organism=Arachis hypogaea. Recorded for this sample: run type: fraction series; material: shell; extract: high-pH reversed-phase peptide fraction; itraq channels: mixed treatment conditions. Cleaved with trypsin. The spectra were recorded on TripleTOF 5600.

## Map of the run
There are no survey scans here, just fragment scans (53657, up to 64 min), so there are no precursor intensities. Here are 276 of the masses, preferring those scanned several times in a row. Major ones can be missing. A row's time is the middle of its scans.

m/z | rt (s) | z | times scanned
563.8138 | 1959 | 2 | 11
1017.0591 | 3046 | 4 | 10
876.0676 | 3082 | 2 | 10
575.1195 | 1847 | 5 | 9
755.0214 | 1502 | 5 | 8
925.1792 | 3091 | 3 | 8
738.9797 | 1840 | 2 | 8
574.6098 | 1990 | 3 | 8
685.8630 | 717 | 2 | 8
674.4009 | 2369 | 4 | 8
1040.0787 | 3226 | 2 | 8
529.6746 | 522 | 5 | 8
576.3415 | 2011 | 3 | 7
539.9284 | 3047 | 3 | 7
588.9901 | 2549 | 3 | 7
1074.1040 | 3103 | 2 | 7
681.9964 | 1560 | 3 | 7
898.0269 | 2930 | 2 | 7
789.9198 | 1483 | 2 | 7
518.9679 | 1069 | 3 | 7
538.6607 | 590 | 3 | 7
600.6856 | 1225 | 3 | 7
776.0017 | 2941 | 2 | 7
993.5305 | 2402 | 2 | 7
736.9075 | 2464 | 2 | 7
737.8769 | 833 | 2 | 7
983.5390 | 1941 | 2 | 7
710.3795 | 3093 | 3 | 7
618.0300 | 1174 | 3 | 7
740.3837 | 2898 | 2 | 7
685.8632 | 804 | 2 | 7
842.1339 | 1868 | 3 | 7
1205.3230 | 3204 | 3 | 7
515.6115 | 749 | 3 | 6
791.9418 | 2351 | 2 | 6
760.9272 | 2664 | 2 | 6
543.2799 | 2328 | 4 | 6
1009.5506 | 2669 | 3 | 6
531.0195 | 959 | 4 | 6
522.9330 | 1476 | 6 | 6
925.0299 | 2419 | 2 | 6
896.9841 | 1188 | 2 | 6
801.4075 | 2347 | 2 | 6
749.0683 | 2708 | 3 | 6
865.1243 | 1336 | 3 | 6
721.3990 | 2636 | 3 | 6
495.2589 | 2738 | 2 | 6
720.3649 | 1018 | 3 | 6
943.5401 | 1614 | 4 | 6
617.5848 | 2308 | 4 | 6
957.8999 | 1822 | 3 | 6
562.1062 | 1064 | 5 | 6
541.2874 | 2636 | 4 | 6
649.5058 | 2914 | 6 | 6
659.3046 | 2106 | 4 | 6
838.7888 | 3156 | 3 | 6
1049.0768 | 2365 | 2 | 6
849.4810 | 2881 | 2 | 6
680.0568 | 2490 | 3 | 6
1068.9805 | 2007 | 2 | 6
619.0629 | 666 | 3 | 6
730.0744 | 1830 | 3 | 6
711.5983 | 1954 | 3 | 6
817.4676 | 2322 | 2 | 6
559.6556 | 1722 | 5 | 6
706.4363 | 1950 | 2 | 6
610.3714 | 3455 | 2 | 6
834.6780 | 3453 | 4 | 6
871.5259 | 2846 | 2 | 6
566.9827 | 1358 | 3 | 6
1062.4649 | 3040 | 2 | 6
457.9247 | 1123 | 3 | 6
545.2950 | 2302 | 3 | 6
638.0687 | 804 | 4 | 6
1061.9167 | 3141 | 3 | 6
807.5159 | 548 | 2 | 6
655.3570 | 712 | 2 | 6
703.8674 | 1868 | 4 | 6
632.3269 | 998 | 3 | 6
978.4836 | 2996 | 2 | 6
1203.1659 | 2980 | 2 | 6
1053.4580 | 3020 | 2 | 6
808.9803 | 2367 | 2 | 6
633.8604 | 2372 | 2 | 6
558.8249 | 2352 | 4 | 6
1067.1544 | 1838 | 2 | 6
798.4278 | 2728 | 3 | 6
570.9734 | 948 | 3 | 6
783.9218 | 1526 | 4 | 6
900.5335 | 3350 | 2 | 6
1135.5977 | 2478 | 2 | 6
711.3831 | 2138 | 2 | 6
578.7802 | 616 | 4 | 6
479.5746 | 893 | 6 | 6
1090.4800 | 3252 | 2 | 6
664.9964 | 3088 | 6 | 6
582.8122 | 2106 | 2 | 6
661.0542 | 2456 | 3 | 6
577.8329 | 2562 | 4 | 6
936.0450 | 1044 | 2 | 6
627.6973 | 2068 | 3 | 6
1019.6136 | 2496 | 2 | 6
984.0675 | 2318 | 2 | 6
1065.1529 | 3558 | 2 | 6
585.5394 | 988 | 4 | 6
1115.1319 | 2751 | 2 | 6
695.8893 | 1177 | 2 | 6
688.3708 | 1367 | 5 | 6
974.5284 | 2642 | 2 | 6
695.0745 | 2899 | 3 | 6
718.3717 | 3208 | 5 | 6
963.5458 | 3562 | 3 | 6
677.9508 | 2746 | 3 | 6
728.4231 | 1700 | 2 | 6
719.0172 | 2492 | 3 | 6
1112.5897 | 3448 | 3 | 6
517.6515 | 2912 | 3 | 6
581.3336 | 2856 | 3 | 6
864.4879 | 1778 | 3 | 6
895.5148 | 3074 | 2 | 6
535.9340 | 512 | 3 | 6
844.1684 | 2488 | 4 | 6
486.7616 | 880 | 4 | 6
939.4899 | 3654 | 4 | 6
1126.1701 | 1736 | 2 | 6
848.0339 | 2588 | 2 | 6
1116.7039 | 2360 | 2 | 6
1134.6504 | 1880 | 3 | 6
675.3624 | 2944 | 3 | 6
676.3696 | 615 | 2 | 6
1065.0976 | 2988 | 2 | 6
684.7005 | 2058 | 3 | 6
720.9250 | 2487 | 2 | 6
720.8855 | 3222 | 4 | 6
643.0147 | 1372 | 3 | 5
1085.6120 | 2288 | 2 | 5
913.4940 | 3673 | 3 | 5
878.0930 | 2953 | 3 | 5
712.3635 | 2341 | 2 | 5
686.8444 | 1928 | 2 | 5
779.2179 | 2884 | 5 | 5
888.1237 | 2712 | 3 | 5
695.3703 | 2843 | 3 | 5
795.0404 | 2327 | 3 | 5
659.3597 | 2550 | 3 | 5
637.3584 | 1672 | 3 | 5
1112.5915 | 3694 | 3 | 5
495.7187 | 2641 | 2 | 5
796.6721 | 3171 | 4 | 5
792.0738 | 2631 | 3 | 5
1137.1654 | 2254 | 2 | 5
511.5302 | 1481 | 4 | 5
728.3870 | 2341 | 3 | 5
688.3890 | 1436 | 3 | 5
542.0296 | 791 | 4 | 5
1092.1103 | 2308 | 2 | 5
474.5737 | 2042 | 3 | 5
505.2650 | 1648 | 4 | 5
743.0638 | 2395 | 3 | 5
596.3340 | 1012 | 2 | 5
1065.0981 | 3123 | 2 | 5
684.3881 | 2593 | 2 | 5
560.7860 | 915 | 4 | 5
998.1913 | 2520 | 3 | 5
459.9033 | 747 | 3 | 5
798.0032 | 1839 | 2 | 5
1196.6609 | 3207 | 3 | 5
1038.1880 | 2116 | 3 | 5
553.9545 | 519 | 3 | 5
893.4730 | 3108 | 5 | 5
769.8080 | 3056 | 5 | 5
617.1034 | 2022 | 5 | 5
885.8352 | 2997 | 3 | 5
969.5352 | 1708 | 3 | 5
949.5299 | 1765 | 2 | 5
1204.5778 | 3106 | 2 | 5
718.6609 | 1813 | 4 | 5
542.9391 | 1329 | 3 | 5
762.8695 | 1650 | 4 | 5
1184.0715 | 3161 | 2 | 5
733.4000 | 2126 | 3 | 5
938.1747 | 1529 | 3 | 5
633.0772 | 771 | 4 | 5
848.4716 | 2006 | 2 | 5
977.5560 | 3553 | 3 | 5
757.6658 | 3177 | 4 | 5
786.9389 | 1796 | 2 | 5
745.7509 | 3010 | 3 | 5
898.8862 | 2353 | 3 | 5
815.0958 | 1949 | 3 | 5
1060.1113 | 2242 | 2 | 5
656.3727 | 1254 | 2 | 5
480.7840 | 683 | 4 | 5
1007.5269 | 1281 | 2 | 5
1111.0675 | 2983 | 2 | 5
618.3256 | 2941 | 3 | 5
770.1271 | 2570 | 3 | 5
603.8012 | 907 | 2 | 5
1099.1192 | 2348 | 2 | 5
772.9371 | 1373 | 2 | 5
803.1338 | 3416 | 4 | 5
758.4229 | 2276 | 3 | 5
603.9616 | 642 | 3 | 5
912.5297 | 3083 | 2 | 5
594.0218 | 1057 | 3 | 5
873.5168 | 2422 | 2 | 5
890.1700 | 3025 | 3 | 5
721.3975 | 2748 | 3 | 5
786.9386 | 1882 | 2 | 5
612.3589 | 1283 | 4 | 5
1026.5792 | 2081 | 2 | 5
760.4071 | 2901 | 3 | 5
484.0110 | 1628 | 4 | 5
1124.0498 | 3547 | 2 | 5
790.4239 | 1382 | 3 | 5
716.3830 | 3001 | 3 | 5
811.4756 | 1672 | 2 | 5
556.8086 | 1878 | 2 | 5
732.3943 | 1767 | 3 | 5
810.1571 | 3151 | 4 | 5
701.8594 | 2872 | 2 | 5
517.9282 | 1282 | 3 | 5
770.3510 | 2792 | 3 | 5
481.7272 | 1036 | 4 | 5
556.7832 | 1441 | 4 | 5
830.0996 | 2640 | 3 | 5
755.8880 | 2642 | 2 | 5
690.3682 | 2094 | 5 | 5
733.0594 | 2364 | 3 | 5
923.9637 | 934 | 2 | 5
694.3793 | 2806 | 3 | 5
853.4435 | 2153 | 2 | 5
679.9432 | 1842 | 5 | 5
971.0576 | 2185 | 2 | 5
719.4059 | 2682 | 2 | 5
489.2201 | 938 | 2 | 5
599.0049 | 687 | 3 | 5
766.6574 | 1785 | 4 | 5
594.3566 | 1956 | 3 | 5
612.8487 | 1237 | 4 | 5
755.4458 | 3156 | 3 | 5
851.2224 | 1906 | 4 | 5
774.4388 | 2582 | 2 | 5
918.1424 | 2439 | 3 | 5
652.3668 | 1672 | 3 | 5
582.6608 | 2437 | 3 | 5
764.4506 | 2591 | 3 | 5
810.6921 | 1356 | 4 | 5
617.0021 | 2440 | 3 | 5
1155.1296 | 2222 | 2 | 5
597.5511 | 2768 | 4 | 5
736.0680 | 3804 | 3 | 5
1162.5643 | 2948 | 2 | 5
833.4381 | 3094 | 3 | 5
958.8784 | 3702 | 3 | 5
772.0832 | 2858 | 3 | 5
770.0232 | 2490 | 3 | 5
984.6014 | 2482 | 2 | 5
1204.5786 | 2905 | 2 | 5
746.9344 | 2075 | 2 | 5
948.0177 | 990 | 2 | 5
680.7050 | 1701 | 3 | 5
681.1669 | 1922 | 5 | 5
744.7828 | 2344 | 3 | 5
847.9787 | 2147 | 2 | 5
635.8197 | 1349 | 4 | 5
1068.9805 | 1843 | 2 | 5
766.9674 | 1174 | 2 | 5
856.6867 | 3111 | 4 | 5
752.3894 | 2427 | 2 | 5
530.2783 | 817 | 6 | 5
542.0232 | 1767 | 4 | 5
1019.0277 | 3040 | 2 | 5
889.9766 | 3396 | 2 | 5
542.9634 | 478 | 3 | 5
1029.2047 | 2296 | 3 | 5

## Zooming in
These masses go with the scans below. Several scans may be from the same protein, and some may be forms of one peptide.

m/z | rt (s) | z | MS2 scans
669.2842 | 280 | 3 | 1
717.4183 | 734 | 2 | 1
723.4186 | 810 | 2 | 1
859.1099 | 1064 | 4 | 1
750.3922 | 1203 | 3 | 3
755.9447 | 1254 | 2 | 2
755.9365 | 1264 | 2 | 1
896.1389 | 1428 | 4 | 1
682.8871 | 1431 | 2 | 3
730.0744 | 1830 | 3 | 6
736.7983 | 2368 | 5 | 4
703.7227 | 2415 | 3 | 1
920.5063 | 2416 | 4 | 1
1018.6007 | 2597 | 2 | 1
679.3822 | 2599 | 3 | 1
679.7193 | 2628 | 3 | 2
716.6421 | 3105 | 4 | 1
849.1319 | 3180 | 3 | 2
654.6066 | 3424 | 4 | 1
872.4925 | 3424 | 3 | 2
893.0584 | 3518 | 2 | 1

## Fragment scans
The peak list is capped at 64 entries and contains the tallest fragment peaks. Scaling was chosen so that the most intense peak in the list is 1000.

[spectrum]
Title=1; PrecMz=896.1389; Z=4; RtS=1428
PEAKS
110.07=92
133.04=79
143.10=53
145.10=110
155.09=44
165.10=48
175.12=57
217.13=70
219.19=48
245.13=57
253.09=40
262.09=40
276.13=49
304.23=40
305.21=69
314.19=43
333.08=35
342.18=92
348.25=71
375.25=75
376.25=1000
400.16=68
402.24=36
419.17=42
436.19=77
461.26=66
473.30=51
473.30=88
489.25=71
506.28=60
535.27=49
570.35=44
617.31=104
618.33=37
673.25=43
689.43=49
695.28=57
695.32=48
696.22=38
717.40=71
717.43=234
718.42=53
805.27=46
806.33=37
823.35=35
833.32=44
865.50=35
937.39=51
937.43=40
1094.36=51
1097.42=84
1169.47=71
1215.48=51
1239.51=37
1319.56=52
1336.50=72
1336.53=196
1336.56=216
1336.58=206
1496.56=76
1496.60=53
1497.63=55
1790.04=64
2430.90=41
Peak identities: 110.07 -> Imm-H; 133.04 -> Imm-C(cam); 175.12 -> y1; 217.13 -> PF-28 internal; 245.13 -> PF internal; 253.09 -> DH internal; 276.13 -> FQ internal; 342.18 -> PPF internal; 348.25 -> a1; 376.25 -> b1; 400.16 -> FDH internal; 419.17 -> y3-17; 436.19 -> y3; 473.30 -> b2; 489.25 -> PPFF internal; 535.27 -> y4; 570.35 -> b3; 617.31 -> PPFFQ internal; 695.28 -> y5; 717.43 -> b4; 806.33 -> y6-17; 823.35 -> y6; 937.39 -> y7; 1097.42 -> y8; 1215.48 -> y20^2+; 1239.51 -> y10; 1336.56 -> y11; 1496.60 -> y12
Proposed sequence: [iTRAQ8plex]-APPFFQC[Carbamidomethyl]TC[Carbamidomethyl]GDTFDHC[Carbamidomethyl]PAAC[Carbamidomethyl]NQC[Carbamidomethyl]VC[Carbamidomethyl]TR [99%]

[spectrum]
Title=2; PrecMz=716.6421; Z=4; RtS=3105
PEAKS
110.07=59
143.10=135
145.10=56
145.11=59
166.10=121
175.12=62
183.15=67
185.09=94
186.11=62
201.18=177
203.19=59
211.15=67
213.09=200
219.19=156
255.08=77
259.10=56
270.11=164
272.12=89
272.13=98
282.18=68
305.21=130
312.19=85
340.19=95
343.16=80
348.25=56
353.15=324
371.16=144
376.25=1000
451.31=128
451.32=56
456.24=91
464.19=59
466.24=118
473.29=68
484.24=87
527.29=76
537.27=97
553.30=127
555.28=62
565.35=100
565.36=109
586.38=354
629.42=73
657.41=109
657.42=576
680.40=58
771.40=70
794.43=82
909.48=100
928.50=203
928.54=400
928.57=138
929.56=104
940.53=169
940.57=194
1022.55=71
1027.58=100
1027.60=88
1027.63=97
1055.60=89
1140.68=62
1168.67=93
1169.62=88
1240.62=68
Peak identities: 270.11 -> PDG internal; 305.21 -> cleaved tag; 343.16 -> LDN internal; 348.25 -> a1; 371.16 -> PDGT internal; 376.25 -> b1; 451.32 -> y1; 473.29 -> b2; 484.24 -> PDGTL internal; 553.30 -> PIAVGD internal; 565.36 -> y2; 586.38 -> b3; 657.42 -> b4; 680.40 -> y3; 794.43 -> y4; 909.48 -> y5; 928.54 -> b7; 1022.55 -> y6; 1027.60 -> b8; 1140.68 -> b9; 1169.62 -> y7
Proposed sequence: [iTRAQ8plex]-APIAVGDVIPDGTLAFLDNDNK[iTRAQ8plex] [99%]

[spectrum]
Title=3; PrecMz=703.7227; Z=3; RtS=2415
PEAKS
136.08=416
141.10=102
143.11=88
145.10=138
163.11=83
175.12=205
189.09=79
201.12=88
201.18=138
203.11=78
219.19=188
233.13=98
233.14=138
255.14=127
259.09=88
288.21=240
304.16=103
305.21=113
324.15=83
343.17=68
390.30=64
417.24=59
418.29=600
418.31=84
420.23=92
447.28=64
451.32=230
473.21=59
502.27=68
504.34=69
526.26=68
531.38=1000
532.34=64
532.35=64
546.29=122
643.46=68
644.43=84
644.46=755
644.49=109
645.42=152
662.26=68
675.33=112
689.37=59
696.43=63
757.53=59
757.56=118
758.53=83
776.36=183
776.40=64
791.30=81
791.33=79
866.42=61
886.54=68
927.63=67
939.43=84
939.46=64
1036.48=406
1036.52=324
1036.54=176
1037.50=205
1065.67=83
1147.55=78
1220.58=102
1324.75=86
Peak identities: 136.08 -> Imm-Y; 175.12 -> y1; 288.21 -> y2; 390.30 -> a1; 417.24 -> y3; 418.29 -> b1; 531.38 -> b2; 546.29 -> y4; 644.46 -> b3; 675.33 -> y5; 757.56 -> b4; 776.36 -> y6; 927.63 -> b6-18; 939.43 -> y7; 1036.48 -> y8
Proposed sequence: [iTRAQ8plex]-LLIISTQPYTEEEIR [99%]

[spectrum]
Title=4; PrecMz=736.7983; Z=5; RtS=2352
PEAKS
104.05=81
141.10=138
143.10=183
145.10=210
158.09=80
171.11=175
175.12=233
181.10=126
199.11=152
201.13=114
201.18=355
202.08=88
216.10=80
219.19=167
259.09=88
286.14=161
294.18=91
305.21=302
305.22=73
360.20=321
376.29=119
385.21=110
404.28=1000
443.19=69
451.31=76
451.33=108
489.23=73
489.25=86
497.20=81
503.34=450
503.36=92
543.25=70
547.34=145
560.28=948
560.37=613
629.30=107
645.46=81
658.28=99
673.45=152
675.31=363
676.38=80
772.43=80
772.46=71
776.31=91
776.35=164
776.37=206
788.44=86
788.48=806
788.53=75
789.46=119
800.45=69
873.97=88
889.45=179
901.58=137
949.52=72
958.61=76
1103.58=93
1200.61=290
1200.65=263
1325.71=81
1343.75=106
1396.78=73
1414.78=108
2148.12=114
Peak identities: 104.05 -> Imm-M; 158.09 -> y1-17; 171.11 -> GI internal; 175.12 -> y1; 181.10 -> PT-18 internal; 199.11 -> PT internal; 202.08 -> NS internal; 216.10 -> TN internal; 286.14 -> GID internal; 360.20 -> y3; 376.29 -> a1; 385.21 -> VGID internal; 404.28 -> b1; 489.25 -> y4; 503.34 -> b2; 543.25 -> y5-17; 560.28 -> y5; 560.37 -> b3; 645.46 -> a4; 658.28 -> y6-17; 673.45 -> b4; 675.31 -> y6; 776.35 -> y7; 788.48 -> b5; 873.97 -> y14^2+; 889.45 -> y8; 901.58 -> b6; 1103.58 -> y10; 1200.61 -> y11; 1343.75 -> b11-18; 1414.78 -> b12-18
Proposed sequence: [iTRAQ8plex]-VVGIDLGTTNSAVAAMEGGK[iTRAQ8plex]PTIITN[Deamidated]AEGQR [99%]

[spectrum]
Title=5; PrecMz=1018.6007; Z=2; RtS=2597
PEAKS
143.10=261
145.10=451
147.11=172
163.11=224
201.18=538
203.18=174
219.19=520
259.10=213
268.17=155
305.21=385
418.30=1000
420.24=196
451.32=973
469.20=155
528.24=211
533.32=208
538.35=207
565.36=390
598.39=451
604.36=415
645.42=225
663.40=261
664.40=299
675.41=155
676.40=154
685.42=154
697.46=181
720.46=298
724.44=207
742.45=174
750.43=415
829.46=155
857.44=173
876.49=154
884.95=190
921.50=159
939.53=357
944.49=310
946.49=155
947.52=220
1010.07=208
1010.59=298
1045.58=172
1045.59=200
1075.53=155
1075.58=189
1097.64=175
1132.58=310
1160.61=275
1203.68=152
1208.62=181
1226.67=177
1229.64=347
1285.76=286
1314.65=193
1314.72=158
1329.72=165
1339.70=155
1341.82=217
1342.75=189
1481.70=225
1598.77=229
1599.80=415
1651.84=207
Peak identities: 305.21 -> cleaved tag; 418.30 -> b1; 451.32 -> y1; 565.36 -> b2; 598.39 -> y2; 697.46 -> y3; 921.50 -> b6-18; 1010.07 -> parent-17^2+; 1097.64 -> y7; 1208.62 -> b9-18; 1226.67 -> y8; 1339.70 -> b10
Proposed sequence: [iTRAQ8plex]-LFSASEASEIVFK[iTRAQ8plex] [99%]

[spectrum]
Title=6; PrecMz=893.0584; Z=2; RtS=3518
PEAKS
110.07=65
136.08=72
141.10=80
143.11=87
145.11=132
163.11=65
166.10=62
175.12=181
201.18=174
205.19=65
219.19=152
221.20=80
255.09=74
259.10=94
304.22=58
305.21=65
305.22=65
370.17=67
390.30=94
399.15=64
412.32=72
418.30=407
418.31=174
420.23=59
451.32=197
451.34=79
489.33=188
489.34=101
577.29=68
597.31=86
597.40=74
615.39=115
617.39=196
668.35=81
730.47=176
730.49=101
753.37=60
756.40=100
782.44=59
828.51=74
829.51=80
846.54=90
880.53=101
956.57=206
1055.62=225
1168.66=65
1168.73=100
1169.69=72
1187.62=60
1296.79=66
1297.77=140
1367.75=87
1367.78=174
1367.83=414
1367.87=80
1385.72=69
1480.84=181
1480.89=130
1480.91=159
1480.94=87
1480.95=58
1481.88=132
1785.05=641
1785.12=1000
Peak identities: 175.12 -> y1; 305.21 -> cleaved tag; 390.30 -> a1; 418.30 -> b1; 489.33 -> b2; 617.39 -> b3; 730.47 -> b4; 828.51 -> y8; 956.57 -> y9; 1055.62 -> y10; 1296.79 -> y12; 1367.78 -> y13
Proposed sequence: [iTRAQ8plex]-LAQLVQEAALVAVR [99%]

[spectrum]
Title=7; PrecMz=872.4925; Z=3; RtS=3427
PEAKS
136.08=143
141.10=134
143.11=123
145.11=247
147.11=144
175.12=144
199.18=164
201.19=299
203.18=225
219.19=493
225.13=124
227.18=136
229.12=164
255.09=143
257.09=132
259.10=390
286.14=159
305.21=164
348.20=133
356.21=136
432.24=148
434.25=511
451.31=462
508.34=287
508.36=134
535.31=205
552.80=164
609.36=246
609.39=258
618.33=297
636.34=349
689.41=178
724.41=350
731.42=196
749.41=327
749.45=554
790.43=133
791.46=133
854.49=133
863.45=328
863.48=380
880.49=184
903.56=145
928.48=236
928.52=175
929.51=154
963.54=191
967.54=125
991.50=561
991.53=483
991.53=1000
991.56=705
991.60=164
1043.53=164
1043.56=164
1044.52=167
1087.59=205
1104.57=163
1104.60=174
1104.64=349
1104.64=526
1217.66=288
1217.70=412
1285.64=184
Peak identities: 305.21 -> cleaved tag; 434.25 -> b1; 451.31 -> y1; 508.34 -> y2; 535.31 -> b2; 609.39 -> y3; 636.34 -> b3; 724.41 -> y4; 731.42 -> b4-18; 749.45 -> b4; 863.48 -> b5; 928.52 -> y6; 963.54 -> a6; 991.53 -> b6; 1043.53 -> y7; 1087.59 -> b7-17; 1104.64 -> b7; 1217.70 -> b8; 1285.64 -> y9
Proposed sequence: [iTRAQ8plex]-ETTLNQLLIELDGFDTGK[iTRAQ8plex] [99%]

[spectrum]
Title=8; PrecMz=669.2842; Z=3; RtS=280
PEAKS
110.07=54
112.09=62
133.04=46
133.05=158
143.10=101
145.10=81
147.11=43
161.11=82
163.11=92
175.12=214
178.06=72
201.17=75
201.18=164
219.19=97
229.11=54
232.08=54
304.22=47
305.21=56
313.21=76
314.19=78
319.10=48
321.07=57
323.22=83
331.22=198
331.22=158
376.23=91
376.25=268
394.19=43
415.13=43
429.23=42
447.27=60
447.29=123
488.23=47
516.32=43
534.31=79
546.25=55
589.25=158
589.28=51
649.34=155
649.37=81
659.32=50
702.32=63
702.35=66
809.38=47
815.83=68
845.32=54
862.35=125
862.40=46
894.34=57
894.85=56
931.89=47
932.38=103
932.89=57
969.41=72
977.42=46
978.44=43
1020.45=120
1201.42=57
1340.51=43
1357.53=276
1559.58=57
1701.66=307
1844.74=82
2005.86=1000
Peak identities: 112.09 -> Imm-R-17; 175.12 -> y1; 305.21 -> cleaved tag; 313.21 -> y2-18; 314.19 -> y2-17; 331.22 -> y2; 376.25 -> b1; 429.23 -> y3-17; 447.29 -> b2; 534.31 -> b3; 589.25 -> y4-17; 649.34 -> b4; 809.38 -> b5; 815.83 -> y13^2+; 862.35 -> y6-17; 969.41 -> b6; 1020.45 -> y8-17; 1340.51 -> y10-17; 1357.53 -> y10; 1559.58 -> y12; 2005.86 -> parent
Proposed sequence: [iTRAQ8plex]-AASDC[Carbamidomethyl]C[Carbamidomethyl]SAC[Carbamidomethyl]IC[Carbamidomethyl]DRR [99%]

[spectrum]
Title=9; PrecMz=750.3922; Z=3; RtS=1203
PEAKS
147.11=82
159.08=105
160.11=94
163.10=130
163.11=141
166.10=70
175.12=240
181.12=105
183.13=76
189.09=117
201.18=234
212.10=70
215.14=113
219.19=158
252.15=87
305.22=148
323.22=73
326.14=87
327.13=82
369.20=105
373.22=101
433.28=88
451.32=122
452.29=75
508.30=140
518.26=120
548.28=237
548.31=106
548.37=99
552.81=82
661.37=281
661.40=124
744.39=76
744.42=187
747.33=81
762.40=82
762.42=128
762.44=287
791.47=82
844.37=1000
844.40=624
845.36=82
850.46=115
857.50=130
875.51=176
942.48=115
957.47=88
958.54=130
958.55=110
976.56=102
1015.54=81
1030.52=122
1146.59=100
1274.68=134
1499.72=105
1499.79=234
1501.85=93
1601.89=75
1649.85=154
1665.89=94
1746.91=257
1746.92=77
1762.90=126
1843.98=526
Peak identities: 175.12 -> y1; 327.13 -> PND internal; 518.26 -> y4; 548.31 -> b2; 661.37 -> b3; 744.39 -> parent-18^3+; 744.42 -> b4-18; 747.33 -> y6; 762.44 -> b4; 844.37 -> y7; 857.50 -> b5-18; 875.51 -> b5; 957.47 -> y8; 958.55 -> b6-18; 976.56 -> b6; 1274.68 -> b10-18
Proposed sequence: [iTRAQ8plex]-QDITITGASTLPNDEVDR [99%]

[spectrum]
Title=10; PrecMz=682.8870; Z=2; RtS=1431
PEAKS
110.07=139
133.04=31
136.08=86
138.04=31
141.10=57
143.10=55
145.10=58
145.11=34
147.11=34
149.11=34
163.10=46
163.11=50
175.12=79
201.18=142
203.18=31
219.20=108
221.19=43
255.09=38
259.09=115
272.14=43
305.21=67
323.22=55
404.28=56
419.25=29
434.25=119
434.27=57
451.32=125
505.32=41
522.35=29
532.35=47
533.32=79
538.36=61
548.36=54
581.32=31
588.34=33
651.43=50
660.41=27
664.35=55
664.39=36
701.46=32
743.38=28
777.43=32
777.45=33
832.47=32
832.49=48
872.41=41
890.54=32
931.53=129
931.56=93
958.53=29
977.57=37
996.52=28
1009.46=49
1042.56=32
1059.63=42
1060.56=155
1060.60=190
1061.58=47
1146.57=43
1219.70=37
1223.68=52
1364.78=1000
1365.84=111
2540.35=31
Peak identities: 175.12 -> y1; 272.14 -> y2-17; 305.21 -> cleaved tag; 434.25 -> b1; 505.32 -> a2; 533.32 -> b2; 588.34 -> y5; 664.35 -> b3; 777.45 -> b4; 832.47 -> y7; 890.54 -> b5; 931.53 -> y8; 977.57 -> b6; 1364.78 -> parent
Proposed sequence: [iTRAQ8plex]-EVMLLSVNR [90%]

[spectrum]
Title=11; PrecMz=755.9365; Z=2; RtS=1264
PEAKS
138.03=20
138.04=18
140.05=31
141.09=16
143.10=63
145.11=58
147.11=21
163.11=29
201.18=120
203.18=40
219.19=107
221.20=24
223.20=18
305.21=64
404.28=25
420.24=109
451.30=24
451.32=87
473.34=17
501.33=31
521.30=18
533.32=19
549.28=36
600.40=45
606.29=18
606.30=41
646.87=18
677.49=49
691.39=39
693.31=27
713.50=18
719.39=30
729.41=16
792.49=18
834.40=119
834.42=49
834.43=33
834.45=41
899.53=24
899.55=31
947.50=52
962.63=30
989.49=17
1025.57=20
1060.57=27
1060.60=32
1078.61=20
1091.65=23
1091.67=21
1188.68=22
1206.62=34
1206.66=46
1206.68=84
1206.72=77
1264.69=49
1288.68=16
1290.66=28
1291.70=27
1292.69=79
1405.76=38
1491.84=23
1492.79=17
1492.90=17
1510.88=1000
Peak identities: 420.24 -> b1; 451.32 -> y1; 521.30 -> a2; 549.28 -> b2; 606.30 -> b3; 677.49 -> y3; 719.39 -> b4; 834.42 -> b5; 947.50 -> b6; 962.63 -> y6; 1060.60 -> b7; 1091.67 -> y7
Proposed sequence: [iTRAQ8plex]-DEGIDLLK[iTRAQ8plex] [99%]

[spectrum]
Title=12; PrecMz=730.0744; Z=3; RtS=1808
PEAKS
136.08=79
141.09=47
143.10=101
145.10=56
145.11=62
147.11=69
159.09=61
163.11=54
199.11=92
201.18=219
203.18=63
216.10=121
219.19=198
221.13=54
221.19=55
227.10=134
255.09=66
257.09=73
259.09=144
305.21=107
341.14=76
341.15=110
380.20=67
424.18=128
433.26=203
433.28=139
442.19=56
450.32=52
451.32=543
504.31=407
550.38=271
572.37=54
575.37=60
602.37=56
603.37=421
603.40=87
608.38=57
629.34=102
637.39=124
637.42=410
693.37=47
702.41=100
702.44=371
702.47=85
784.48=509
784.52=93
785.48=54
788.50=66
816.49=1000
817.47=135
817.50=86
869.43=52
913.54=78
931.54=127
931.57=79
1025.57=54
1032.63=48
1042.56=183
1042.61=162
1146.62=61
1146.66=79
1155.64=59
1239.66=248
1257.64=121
Peak identities: 199.11 -> PE-28 internal; 227.10 -> PE internal; 305.21 -> cleaved tag; 433.26 -> b1; 442.19 -> PENT internal; 451.32 -> y1; 504.31 -> b2; 550.38 -> y2; 575.37 -> a3; 603.37 -> b3; 629.34 -> y8-18^2+; 637.42 -> y3; 702.44 -> b4; 784.48 -> y4; 816.49 -> b5; 913.54 -> b6; 931.57 -> y5; 1025.57 -> b7-17; 1042.56 -> b7; 1146.66 -> y7; 1239.66 -> b9-18
Proposed sequence: [iTRAQ8plex]-QAVVNPENTFFSVK[iTRAQ8plex] [99%]

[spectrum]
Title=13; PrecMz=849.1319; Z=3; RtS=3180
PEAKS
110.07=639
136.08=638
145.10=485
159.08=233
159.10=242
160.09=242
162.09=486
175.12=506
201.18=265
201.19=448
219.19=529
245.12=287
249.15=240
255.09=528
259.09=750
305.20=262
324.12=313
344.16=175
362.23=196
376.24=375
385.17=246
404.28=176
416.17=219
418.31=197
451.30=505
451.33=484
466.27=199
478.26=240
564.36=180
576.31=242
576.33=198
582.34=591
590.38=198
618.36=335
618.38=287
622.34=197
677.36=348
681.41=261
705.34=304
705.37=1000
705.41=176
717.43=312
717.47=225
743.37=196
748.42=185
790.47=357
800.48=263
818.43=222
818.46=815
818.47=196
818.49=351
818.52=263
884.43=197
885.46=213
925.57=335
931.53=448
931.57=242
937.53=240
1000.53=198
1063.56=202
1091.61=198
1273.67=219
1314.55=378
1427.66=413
Peak identities: 362.23 -> b1; 576.33 -> b3; 705.37 -> b4; 818.46 -> b5; 931.53 -> b6; 1273.67 -> b9-18
Proposed sequence: [iTRAQ8plex]-GVDEIIC[Carbamidomethyl]ISVNDPFVMK[iTRAQ8plex] via the M+1 peak [35%] / [iTRAQ8plex]-GVDEIIC[Carbamidomethyl]ISVN[Deamidated]DPFVMK[iTRAQ8plex] [5%]
The extra dalton could be deamidation or an isotope peak.

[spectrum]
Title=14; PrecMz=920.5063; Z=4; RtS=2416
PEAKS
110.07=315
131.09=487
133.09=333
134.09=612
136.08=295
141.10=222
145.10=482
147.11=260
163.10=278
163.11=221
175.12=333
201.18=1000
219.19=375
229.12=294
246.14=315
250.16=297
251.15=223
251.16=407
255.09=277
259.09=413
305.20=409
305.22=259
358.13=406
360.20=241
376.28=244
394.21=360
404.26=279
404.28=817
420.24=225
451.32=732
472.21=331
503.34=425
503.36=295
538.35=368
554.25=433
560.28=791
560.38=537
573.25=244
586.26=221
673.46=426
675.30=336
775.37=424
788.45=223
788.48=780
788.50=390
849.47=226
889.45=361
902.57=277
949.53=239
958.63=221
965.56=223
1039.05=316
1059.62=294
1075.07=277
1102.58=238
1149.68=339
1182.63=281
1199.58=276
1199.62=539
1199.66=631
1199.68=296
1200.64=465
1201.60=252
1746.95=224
Against scan 4, the neutral mass is about 0.96 Da lighter. Recurring here: scan 4's b1, b3, b4, b5, y1, y3 and y5. Shifted by that mass: that scan's y11 to 1199.66.
Peak identities: 175.12 -> y1; 360.20 -> y3; 376.28 -> a1; 404.28 -> b1; 472.21 -> y4-17; 503.36 -> b2; 560.28 -> y5; 560.38 -> b3; 673.46 -> b4; 775.37 -> y7; 788.48 -> b5; 1039.05 -> y17^2+; 1059.62 -> b8; 1102.58 -> y10; 1182.63 -> y11-17; 1199.66 -> y11
Proposed sequence: [iTRAQ8plex]-VVGIDLGTTNSAVAAMEGGK[iTRAQ8plex]PTIITNAEGQR [90%]

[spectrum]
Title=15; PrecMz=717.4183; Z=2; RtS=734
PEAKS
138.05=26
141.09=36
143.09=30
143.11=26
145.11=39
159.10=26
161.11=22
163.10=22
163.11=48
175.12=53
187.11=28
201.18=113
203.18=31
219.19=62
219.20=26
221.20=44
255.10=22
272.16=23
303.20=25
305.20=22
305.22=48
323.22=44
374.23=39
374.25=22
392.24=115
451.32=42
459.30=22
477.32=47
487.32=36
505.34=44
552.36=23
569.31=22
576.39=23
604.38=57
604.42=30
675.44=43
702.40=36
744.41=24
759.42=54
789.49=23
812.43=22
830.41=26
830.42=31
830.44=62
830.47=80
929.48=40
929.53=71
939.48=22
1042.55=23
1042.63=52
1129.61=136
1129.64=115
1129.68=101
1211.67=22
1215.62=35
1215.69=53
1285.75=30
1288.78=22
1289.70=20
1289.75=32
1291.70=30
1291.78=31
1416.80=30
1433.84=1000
Peak identities: 175.12 -> y1; 487.32 -> b2-18; 505.34 -> b2; 675.44 -> b4; 702.40 -> y8; 759.42 -> y9; 789.49 -> b6; 830.47 -> y10; 929.53 -> y11; 1042.63 -> y12
Proposed sequence: [iTRAQ8plex]-SLVAGGVAGGVSR [99%]

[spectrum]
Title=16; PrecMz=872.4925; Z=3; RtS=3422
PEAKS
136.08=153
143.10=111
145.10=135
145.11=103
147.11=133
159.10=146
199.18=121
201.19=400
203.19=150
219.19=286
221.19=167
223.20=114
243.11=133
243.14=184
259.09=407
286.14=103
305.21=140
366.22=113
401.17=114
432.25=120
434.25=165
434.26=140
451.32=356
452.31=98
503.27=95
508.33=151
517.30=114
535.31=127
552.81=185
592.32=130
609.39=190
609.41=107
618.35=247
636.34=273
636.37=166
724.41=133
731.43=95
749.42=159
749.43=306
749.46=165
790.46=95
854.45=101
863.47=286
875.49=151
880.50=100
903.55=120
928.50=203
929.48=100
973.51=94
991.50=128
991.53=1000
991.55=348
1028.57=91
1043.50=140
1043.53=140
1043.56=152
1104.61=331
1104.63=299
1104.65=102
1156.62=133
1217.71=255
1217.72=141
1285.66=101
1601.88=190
Same precursor as scan 7 and at about the same time. The peaks in common include scan 7's b7, b8, y1, y2, y3, y4, y7 and y9.
Peak identities: 286.14 -> LDG internal; 305.21 -> cleaved tag; 434.25 -> b1; 451.32 -> y1; 508.33 -> y2; 517.30 -> b2-18; 535.31 -> b2; 609.39 -> y3; 636.34 -> b3; 724.41 -> y4; 731.43 -> b4-18; 749.43 -> b4; 854.45 -> y5-17; 863.47 -> b5; 928.50 -> y6; 973.51 -> b6-18; 991.53 -> b6; 1043.53 -> y7; 1104.63 -> b7; 1156.62 -> y8; 1217.71 -> b8; 1285.66 -> y9
Proposed sequence: [iTRAQ8plex]-ETTLNQLLIELDGFDTGK[iTRAQ8plex] [99%]

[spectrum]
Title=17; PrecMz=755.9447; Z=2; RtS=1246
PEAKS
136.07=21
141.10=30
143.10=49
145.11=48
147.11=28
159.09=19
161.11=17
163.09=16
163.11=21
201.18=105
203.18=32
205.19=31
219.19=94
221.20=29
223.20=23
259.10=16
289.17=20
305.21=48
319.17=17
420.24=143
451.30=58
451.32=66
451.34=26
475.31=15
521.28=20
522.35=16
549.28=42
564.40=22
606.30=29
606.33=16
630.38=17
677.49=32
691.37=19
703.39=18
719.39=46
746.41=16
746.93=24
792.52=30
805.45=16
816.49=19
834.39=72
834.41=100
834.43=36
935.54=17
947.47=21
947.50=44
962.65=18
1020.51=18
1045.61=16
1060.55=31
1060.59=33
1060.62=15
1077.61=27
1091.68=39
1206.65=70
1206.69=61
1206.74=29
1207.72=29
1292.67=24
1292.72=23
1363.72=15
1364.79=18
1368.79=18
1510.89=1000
The same precursor as scan 11 and at about the same time. The peaks in common include scan 11's b3, b4, b5, b6, b7, y1, y3 and y7.
Peak identities: 305.21 -> cleaved tag; 420.24 -> b1; 451.32 -> y1; 521.28 -> a2; 549.28 -> b2; 564.40 -> y2; 606.30 -> b3; 677.49 -> y3; 719.39 -> b4; 792.52 -> y4; 834.41 -> b5; 947.50 -> b6; 1060.59 -> b7; 1091.68 -> y7; 1510.89 -> parent
Proposed sequence: [iTRAQ8plex]-DEGIDLLK[iTRAQ8plex] [99%]

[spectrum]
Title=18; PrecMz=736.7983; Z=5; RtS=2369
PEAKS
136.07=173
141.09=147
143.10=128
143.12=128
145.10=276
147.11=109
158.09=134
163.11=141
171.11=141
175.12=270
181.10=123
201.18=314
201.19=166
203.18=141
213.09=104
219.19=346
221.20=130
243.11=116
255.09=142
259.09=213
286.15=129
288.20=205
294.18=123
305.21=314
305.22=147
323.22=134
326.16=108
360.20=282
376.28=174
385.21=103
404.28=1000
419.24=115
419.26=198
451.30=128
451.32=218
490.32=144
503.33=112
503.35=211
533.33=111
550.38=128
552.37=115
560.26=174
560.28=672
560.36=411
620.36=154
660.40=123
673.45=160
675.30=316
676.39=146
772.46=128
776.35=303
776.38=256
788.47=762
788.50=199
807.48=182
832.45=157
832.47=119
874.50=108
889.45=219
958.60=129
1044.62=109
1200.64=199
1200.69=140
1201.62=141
Same precursor as scan 4 and at about the same time. Shared peaks include that scan's b5, y1, y3, y5, y6, y7, y8 and y11.
Peak identities: 143.12 -> GI-28 internal; 158.09 -> y1-17; 171.11 -> GI internal; 175.12 -> y1; 286.15 -> y2-17; 360.20 -> y3; 376.28 -> a1; 385.21 -> VGID internal; 404.28 -> b1; 503.35 -> b2; 560.28 -> y5; 560.36 -> b3; 673.45 -> b4; 675.30 -> y6; 676.39 -> EGGK[iTRAQ8plex] internal; 776.35 -> y7; 788.47 -> b5; 889.45 -> y8; 958.60 -> b7; 1200.64 -> y11
Proposed sequence: [iTRAQ8plex]-VVGIDLGTTNSAVAAMEGGK[iTRAQ8plex]PTIITN[Deamidated]AEGQR [90%]

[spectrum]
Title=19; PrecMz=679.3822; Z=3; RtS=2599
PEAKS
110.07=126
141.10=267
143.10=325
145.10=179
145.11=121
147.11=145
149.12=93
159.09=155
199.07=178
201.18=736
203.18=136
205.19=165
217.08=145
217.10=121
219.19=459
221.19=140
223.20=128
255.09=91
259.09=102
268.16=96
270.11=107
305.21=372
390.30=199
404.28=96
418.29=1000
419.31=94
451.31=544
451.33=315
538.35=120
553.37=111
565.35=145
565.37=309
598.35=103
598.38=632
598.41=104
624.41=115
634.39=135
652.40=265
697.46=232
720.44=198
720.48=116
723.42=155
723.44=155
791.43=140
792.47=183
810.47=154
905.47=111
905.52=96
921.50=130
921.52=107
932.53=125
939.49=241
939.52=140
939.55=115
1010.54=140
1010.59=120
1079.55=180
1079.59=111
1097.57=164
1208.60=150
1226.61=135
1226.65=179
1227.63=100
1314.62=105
The same neutral mass as scan 5, in a different charge state and at about the same time. Recurring here: that scan's b1, y2 and y3.
Peak identities: 390.30 -> a1; 418.29 -> b1; 565.37 -> b2; 598.38 -> y2; 624.41 -> a3; 634.39 -> b3-18; 652.40 -> b3; 697.46 -> y3; 723.44 -> b4; 792.47 -> b5-18; 810.47 -> b5; 921.50 -> b6-18; 939.52 -> b6; 1010.54 -> b7; 1079.55 -> b8-18; 1097.57 -> b8; 1208.60 -> b9-18; 1226.61 -> b9
Proposed sequence: [iTRAQ8plex]-LFSASEASEIVFK[iTRAQ8plex] [99%]

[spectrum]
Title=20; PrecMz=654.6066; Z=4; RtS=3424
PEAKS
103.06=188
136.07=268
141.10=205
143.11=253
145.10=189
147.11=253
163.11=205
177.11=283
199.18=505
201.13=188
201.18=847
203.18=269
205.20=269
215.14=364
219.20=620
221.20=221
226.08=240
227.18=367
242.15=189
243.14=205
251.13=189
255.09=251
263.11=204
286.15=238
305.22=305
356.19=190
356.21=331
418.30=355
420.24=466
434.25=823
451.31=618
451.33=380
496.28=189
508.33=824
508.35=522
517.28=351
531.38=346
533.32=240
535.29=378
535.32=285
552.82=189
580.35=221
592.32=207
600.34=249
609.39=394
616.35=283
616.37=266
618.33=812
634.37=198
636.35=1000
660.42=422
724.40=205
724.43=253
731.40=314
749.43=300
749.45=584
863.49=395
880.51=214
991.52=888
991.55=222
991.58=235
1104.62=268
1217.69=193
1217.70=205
Same neutral mass as scan 7, in a different charge state and at about the same time. Recurring here: scan 7's b5, b6, b7, b8, y1, y2, y3 and y4.
Peak identities: 356.19 -> LNQ internal; 356.21 -> LIE internal; 434.25 -> b1; 451.31 -> y1; 508.33 -> y2; 517.28 -> b2-18; 535.29 -> b2; 609.39 -> y3; 618.33 -> b3-18; 636.35 -> b3; 724.40 -> y4; 749.43 -> b4; 863.49 -> b5; 991.55 -> b6; 1104.62 -> b7; 1217.70 -> b8
Proposed sequence: [iTRAQ8plex]-ETTLNQLLIELDGFDTGK[iTRAQ8plex] [99%]

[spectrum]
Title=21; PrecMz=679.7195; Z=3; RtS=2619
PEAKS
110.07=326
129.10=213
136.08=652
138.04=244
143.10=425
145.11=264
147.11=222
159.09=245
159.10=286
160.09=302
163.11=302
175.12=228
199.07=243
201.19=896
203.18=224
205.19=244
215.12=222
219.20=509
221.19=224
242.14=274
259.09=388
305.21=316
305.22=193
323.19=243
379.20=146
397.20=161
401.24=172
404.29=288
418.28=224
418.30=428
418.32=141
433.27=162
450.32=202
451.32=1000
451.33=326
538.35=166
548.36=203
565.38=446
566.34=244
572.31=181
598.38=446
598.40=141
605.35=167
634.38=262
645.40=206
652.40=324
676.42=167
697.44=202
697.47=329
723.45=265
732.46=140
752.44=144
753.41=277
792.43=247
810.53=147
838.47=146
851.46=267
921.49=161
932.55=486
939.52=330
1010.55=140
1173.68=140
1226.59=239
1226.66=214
Peak identities: 418.30 -> b1; 451.32 -> y1; 598.38 -> y2; 605.35 -> y8-17^2+; 634.38 -> b3-18; 652.40 -> b3; 723.45 -> b4; 810.53 -> y4; 921.49 -> b6-18; 939.52 -> b6; 1010.55 -> b7
Proposed sequence: [iTRAQ8plex]-LFSASEASEIVFK[iTRAQ8plex] via the M+1 peak [99%]

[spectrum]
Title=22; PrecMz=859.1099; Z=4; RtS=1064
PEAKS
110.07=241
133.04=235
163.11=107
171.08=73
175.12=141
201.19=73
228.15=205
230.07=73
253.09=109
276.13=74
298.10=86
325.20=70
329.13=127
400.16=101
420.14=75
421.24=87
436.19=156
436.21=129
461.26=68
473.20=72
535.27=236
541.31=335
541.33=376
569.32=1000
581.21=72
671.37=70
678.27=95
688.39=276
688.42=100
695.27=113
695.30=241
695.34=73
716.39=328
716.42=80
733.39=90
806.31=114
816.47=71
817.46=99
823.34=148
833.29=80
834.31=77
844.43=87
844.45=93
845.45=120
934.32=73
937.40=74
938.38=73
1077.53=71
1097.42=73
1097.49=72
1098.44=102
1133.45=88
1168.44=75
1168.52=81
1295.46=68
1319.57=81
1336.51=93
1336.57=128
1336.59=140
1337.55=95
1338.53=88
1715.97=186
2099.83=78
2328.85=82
Against scan 1, this peptide measures about 148.12 Da lighter. Shared peaks include scan 1's y1, y3, y4, y5, y6, y7, y8 and y11. Shifted by that mass: scan 1's b4 to 569.32 (b5 here).
Peak identities: 110.07 -> Imm-H; 133.04 -> Imm-C(cam); 175.12 -> y1; 228.15 -> b2; 276.13 -> FQ internal; 325.20 -> b3; 329.13 -> C[Carbamidomethyl]PA internal; 400.16 -> FDH internal; 436.19 -> y3; 535.27 -> y4; 569.32 -> b5; 678.27 -> y5-17; 688.39 -> a6; 695.30 -> y5; 716.39 -> b6; 806.31 -> y6-17; 823.34 -> y6; 844.45 -> b7; 937.40 -> y7; 1097.42 -> y8; 1133.45 -> b19^2+; 1168.44 -> y9; 1295.46 -> y21^2+; 1336.57 -> y11; 2328.85 -> y19
Proposed sequence: RAPPFFQC[Carbamidomethyl]TC[Carbamidomethyl]GDTFDHC[Carbamidomethyl]PAAC[Carbamidomethyl]NQC[Carbamidomethyl]VC[Carbamidomethyl]TR [99%]

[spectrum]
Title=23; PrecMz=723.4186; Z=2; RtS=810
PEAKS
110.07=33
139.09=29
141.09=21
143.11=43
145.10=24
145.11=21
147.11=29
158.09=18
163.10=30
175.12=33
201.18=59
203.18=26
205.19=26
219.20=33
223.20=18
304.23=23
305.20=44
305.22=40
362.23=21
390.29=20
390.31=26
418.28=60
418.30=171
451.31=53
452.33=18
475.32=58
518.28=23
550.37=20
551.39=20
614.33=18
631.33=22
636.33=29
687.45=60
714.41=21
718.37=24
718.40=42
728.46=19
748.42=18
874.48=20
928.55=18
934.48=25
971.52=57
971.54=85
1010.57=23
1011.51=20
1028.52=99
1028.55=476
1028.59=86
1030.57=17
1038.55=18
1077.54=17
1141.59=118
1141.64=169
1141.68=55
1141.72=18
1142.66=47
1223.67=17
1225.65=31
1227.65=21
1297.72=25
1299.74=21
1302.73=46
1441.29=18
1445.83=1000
Peak identities: 158.09 -> y1-17; 175.12 -> y1; 390.31 -> a1; 418.30 -> b1; 475.32 -> b2; 614.33 -> y6-17; 714.41 -> parent-18^2+; 718.37 -> y7; 728.46 -> b5; 874.48 -> y9; 971.52 -> y10; 1011.51 -> y11-17; 1028.55 -> y11; 1445.83 -> parent
Proposed sequence: [iTRAQ8plex]-IGPGVSISANAR [90%]

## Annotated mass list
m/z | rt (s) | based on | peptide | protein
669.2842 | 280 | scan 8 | [iTRAQ8plex]-AASDC[Carbamidomethyl]C[Carbamidomethyl]SAC[Carbamidomethyl]IC[Carbamidomethyl]DRR | Bowman-Birk type proteinase inhibitor B-II (A0A6B9V9B1)
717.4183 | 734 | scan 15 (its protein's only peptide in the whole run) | [iTRAQ8plex]-SLVAGGVAGGVSR | Mitochondrial adenine nucleotide transporter (A0A444YKZ2) (rests on one peptide)
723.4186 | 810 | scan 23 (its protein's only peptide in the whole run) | [iTRAQ8plex]-IGPGVSISANAR | Uncharacterized protein (A0A445D0L3) (rests on one peptide)
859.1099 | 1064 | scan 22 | RAPPFFQC[Carbamidomethyl]TC[Carbamidomethyl]GDTFDHC[Carbamidomethyl]PAAC[Carbamidomethyl]NQC[Carbamidomethyl]VC[Carbamidomethyl]TR | Bowman-Birk type proteinase inhibitor B-II (A0A6B9V9B1)
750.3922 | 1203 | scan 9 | [iTRAQ8plex]-QDITITGASTLPNDEVDR | Uncharacterized protein (A0A444ZC42)
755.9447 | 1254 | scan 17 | [iTRAQ8plex]-DEGIDLLK[iTRAQ8plex] | Uncharacterized protein (A0A444ZC42)
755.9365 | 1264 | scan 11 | [iTRAQ8plex]-DEGIDLLK[iTRAQ8plex] | Uncharacterized protein (A0A444ZC42)
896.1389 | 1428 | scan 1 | [iTRAQ8plex]-APPFFQC[Carbamidomethyl]TC[Carbamidomethyl]GDTFDHC[Carbamidomethyl]PAAC[Carbamidomethyl]NQC[Carbamidomethyl]VC[Carbamidomethyl]TR | Bowman-Birk type proteinase inhibitor B-II (A0A6B9V9B1)
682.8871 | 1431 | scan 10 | [iTRAQ8plex]-EVMLLSVNR | SUI1 domain-containing protein (A0A445C052)
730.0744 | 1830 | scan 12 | [iTRAQ8plex]-QAVVNPENTFFSVK[iTRAQ8plex] | Uncharacterized protein (A0A444ZC42)
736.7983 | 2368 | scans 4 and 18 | [iTRAQ8plex]-VVGIDLGTTNSAVAAMEGGK[iTRAQ8plex]PTIITN[Deamidated]AEGQR | Uncharacterized protein (A0A444ZC42)
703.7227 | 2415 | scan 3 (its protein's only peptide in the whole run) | [iTRAQ8plex]-LLIISTQPYTEEEIR | RuvB-like helicase (A0A444YFM1) (rests on one peptide)
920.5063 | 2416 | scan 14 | [iTRAQ8plex]-VVGIDLGTTNSAVAAMEGGK[iTRAQ8plex]PTIITNAEGQR | Uncharacterized protein (A0A444ZC42)
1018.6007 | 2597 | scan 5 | [iTRAQ8plex]-LFSASEASEIVFK[iTRAQ8plex] | SUI1 domain-containing protein (A0A445C052)
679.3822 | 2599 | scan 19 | [iTRAQ8plex]-LFSASEASEIVFK[iTRAQ8plex] | SUI1 domain-containing protein (A0A445C052)
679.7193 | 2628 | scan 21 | [iTRAQ8plex]-LFSASEASEIVFK[iTRAQ8plex] via the M+1 peak | SUI1 domain-containing protein (A0A445C052)
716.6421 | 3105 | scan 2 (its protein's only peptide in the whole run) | [iTRAQ8plex]-APIAVGDVIPDGTLAFLDNDNK[iTRAQ8plex] | Glutaredoxin-dependent peroxiredoxin (Q06H32) (rests on one peptide)
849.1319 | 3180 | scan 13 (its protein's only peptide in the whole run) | [iTRAQ8plex]-GVDEIIC[Carbamidomethyl]ISVNDPFVMK[iTRAQ8plex] via the M+1 peak (only a guess) | Glutaredoxin-dependent peroxiredoxin (Q06H32), if the peptide is right (rests on one peptide)
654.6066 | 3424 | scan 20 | [iTRAQ8plex]-ETTLNQLLIELDGFDTGK[iTRAQ8plex] | AAA+ ATPase domain-containing protein (A0A444ZZQ0)
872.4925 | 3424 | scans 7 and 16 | [iTRAQ8plex]-ETTLNQLLIELDGFDTGK[iTRAQ8plex] | AAA+ ATPase domain-containing protein (A0A444ZZQ0)
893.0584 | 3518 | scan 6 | [iTRAQ8plex]-LAQLVQEAALVAVR | AAA+ ATPase domain-containing protein (A0A444ZZQ0)

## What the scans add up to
- Scans 1, 8 and 22: 3 peptides of Bowman-Birk type proteinase inhibitor B-II (DS421_19g657400, A0A6B9V9B1). These scans cover residues 51-91 of its 113 residues.
- Scans 4, 9, 11, 12, 14, 17 and 18: 4 peptides of Uncharacterized protein (Ahy_B04g069270, A0A444ZC42). These scans cover residues 71-101, 124-137, 309-316 and 559-576 of its 842 residues.
- Scans 5, 10, 19 and 21: 2 peptides of SUI1 domain-containing protein (Ahy_A08g040719, A0A445C052). These scans cover residues 366-374 and 435-447 of its 610 residues.
- Scans 6, 7, 16 and 20: 2 peptides of AAA+ ATPase domain-containing protein (Ahy_B03g064520, A0A444ZZQ0). These scans cover residues 573-590 and 662-675 of its 1021 residues.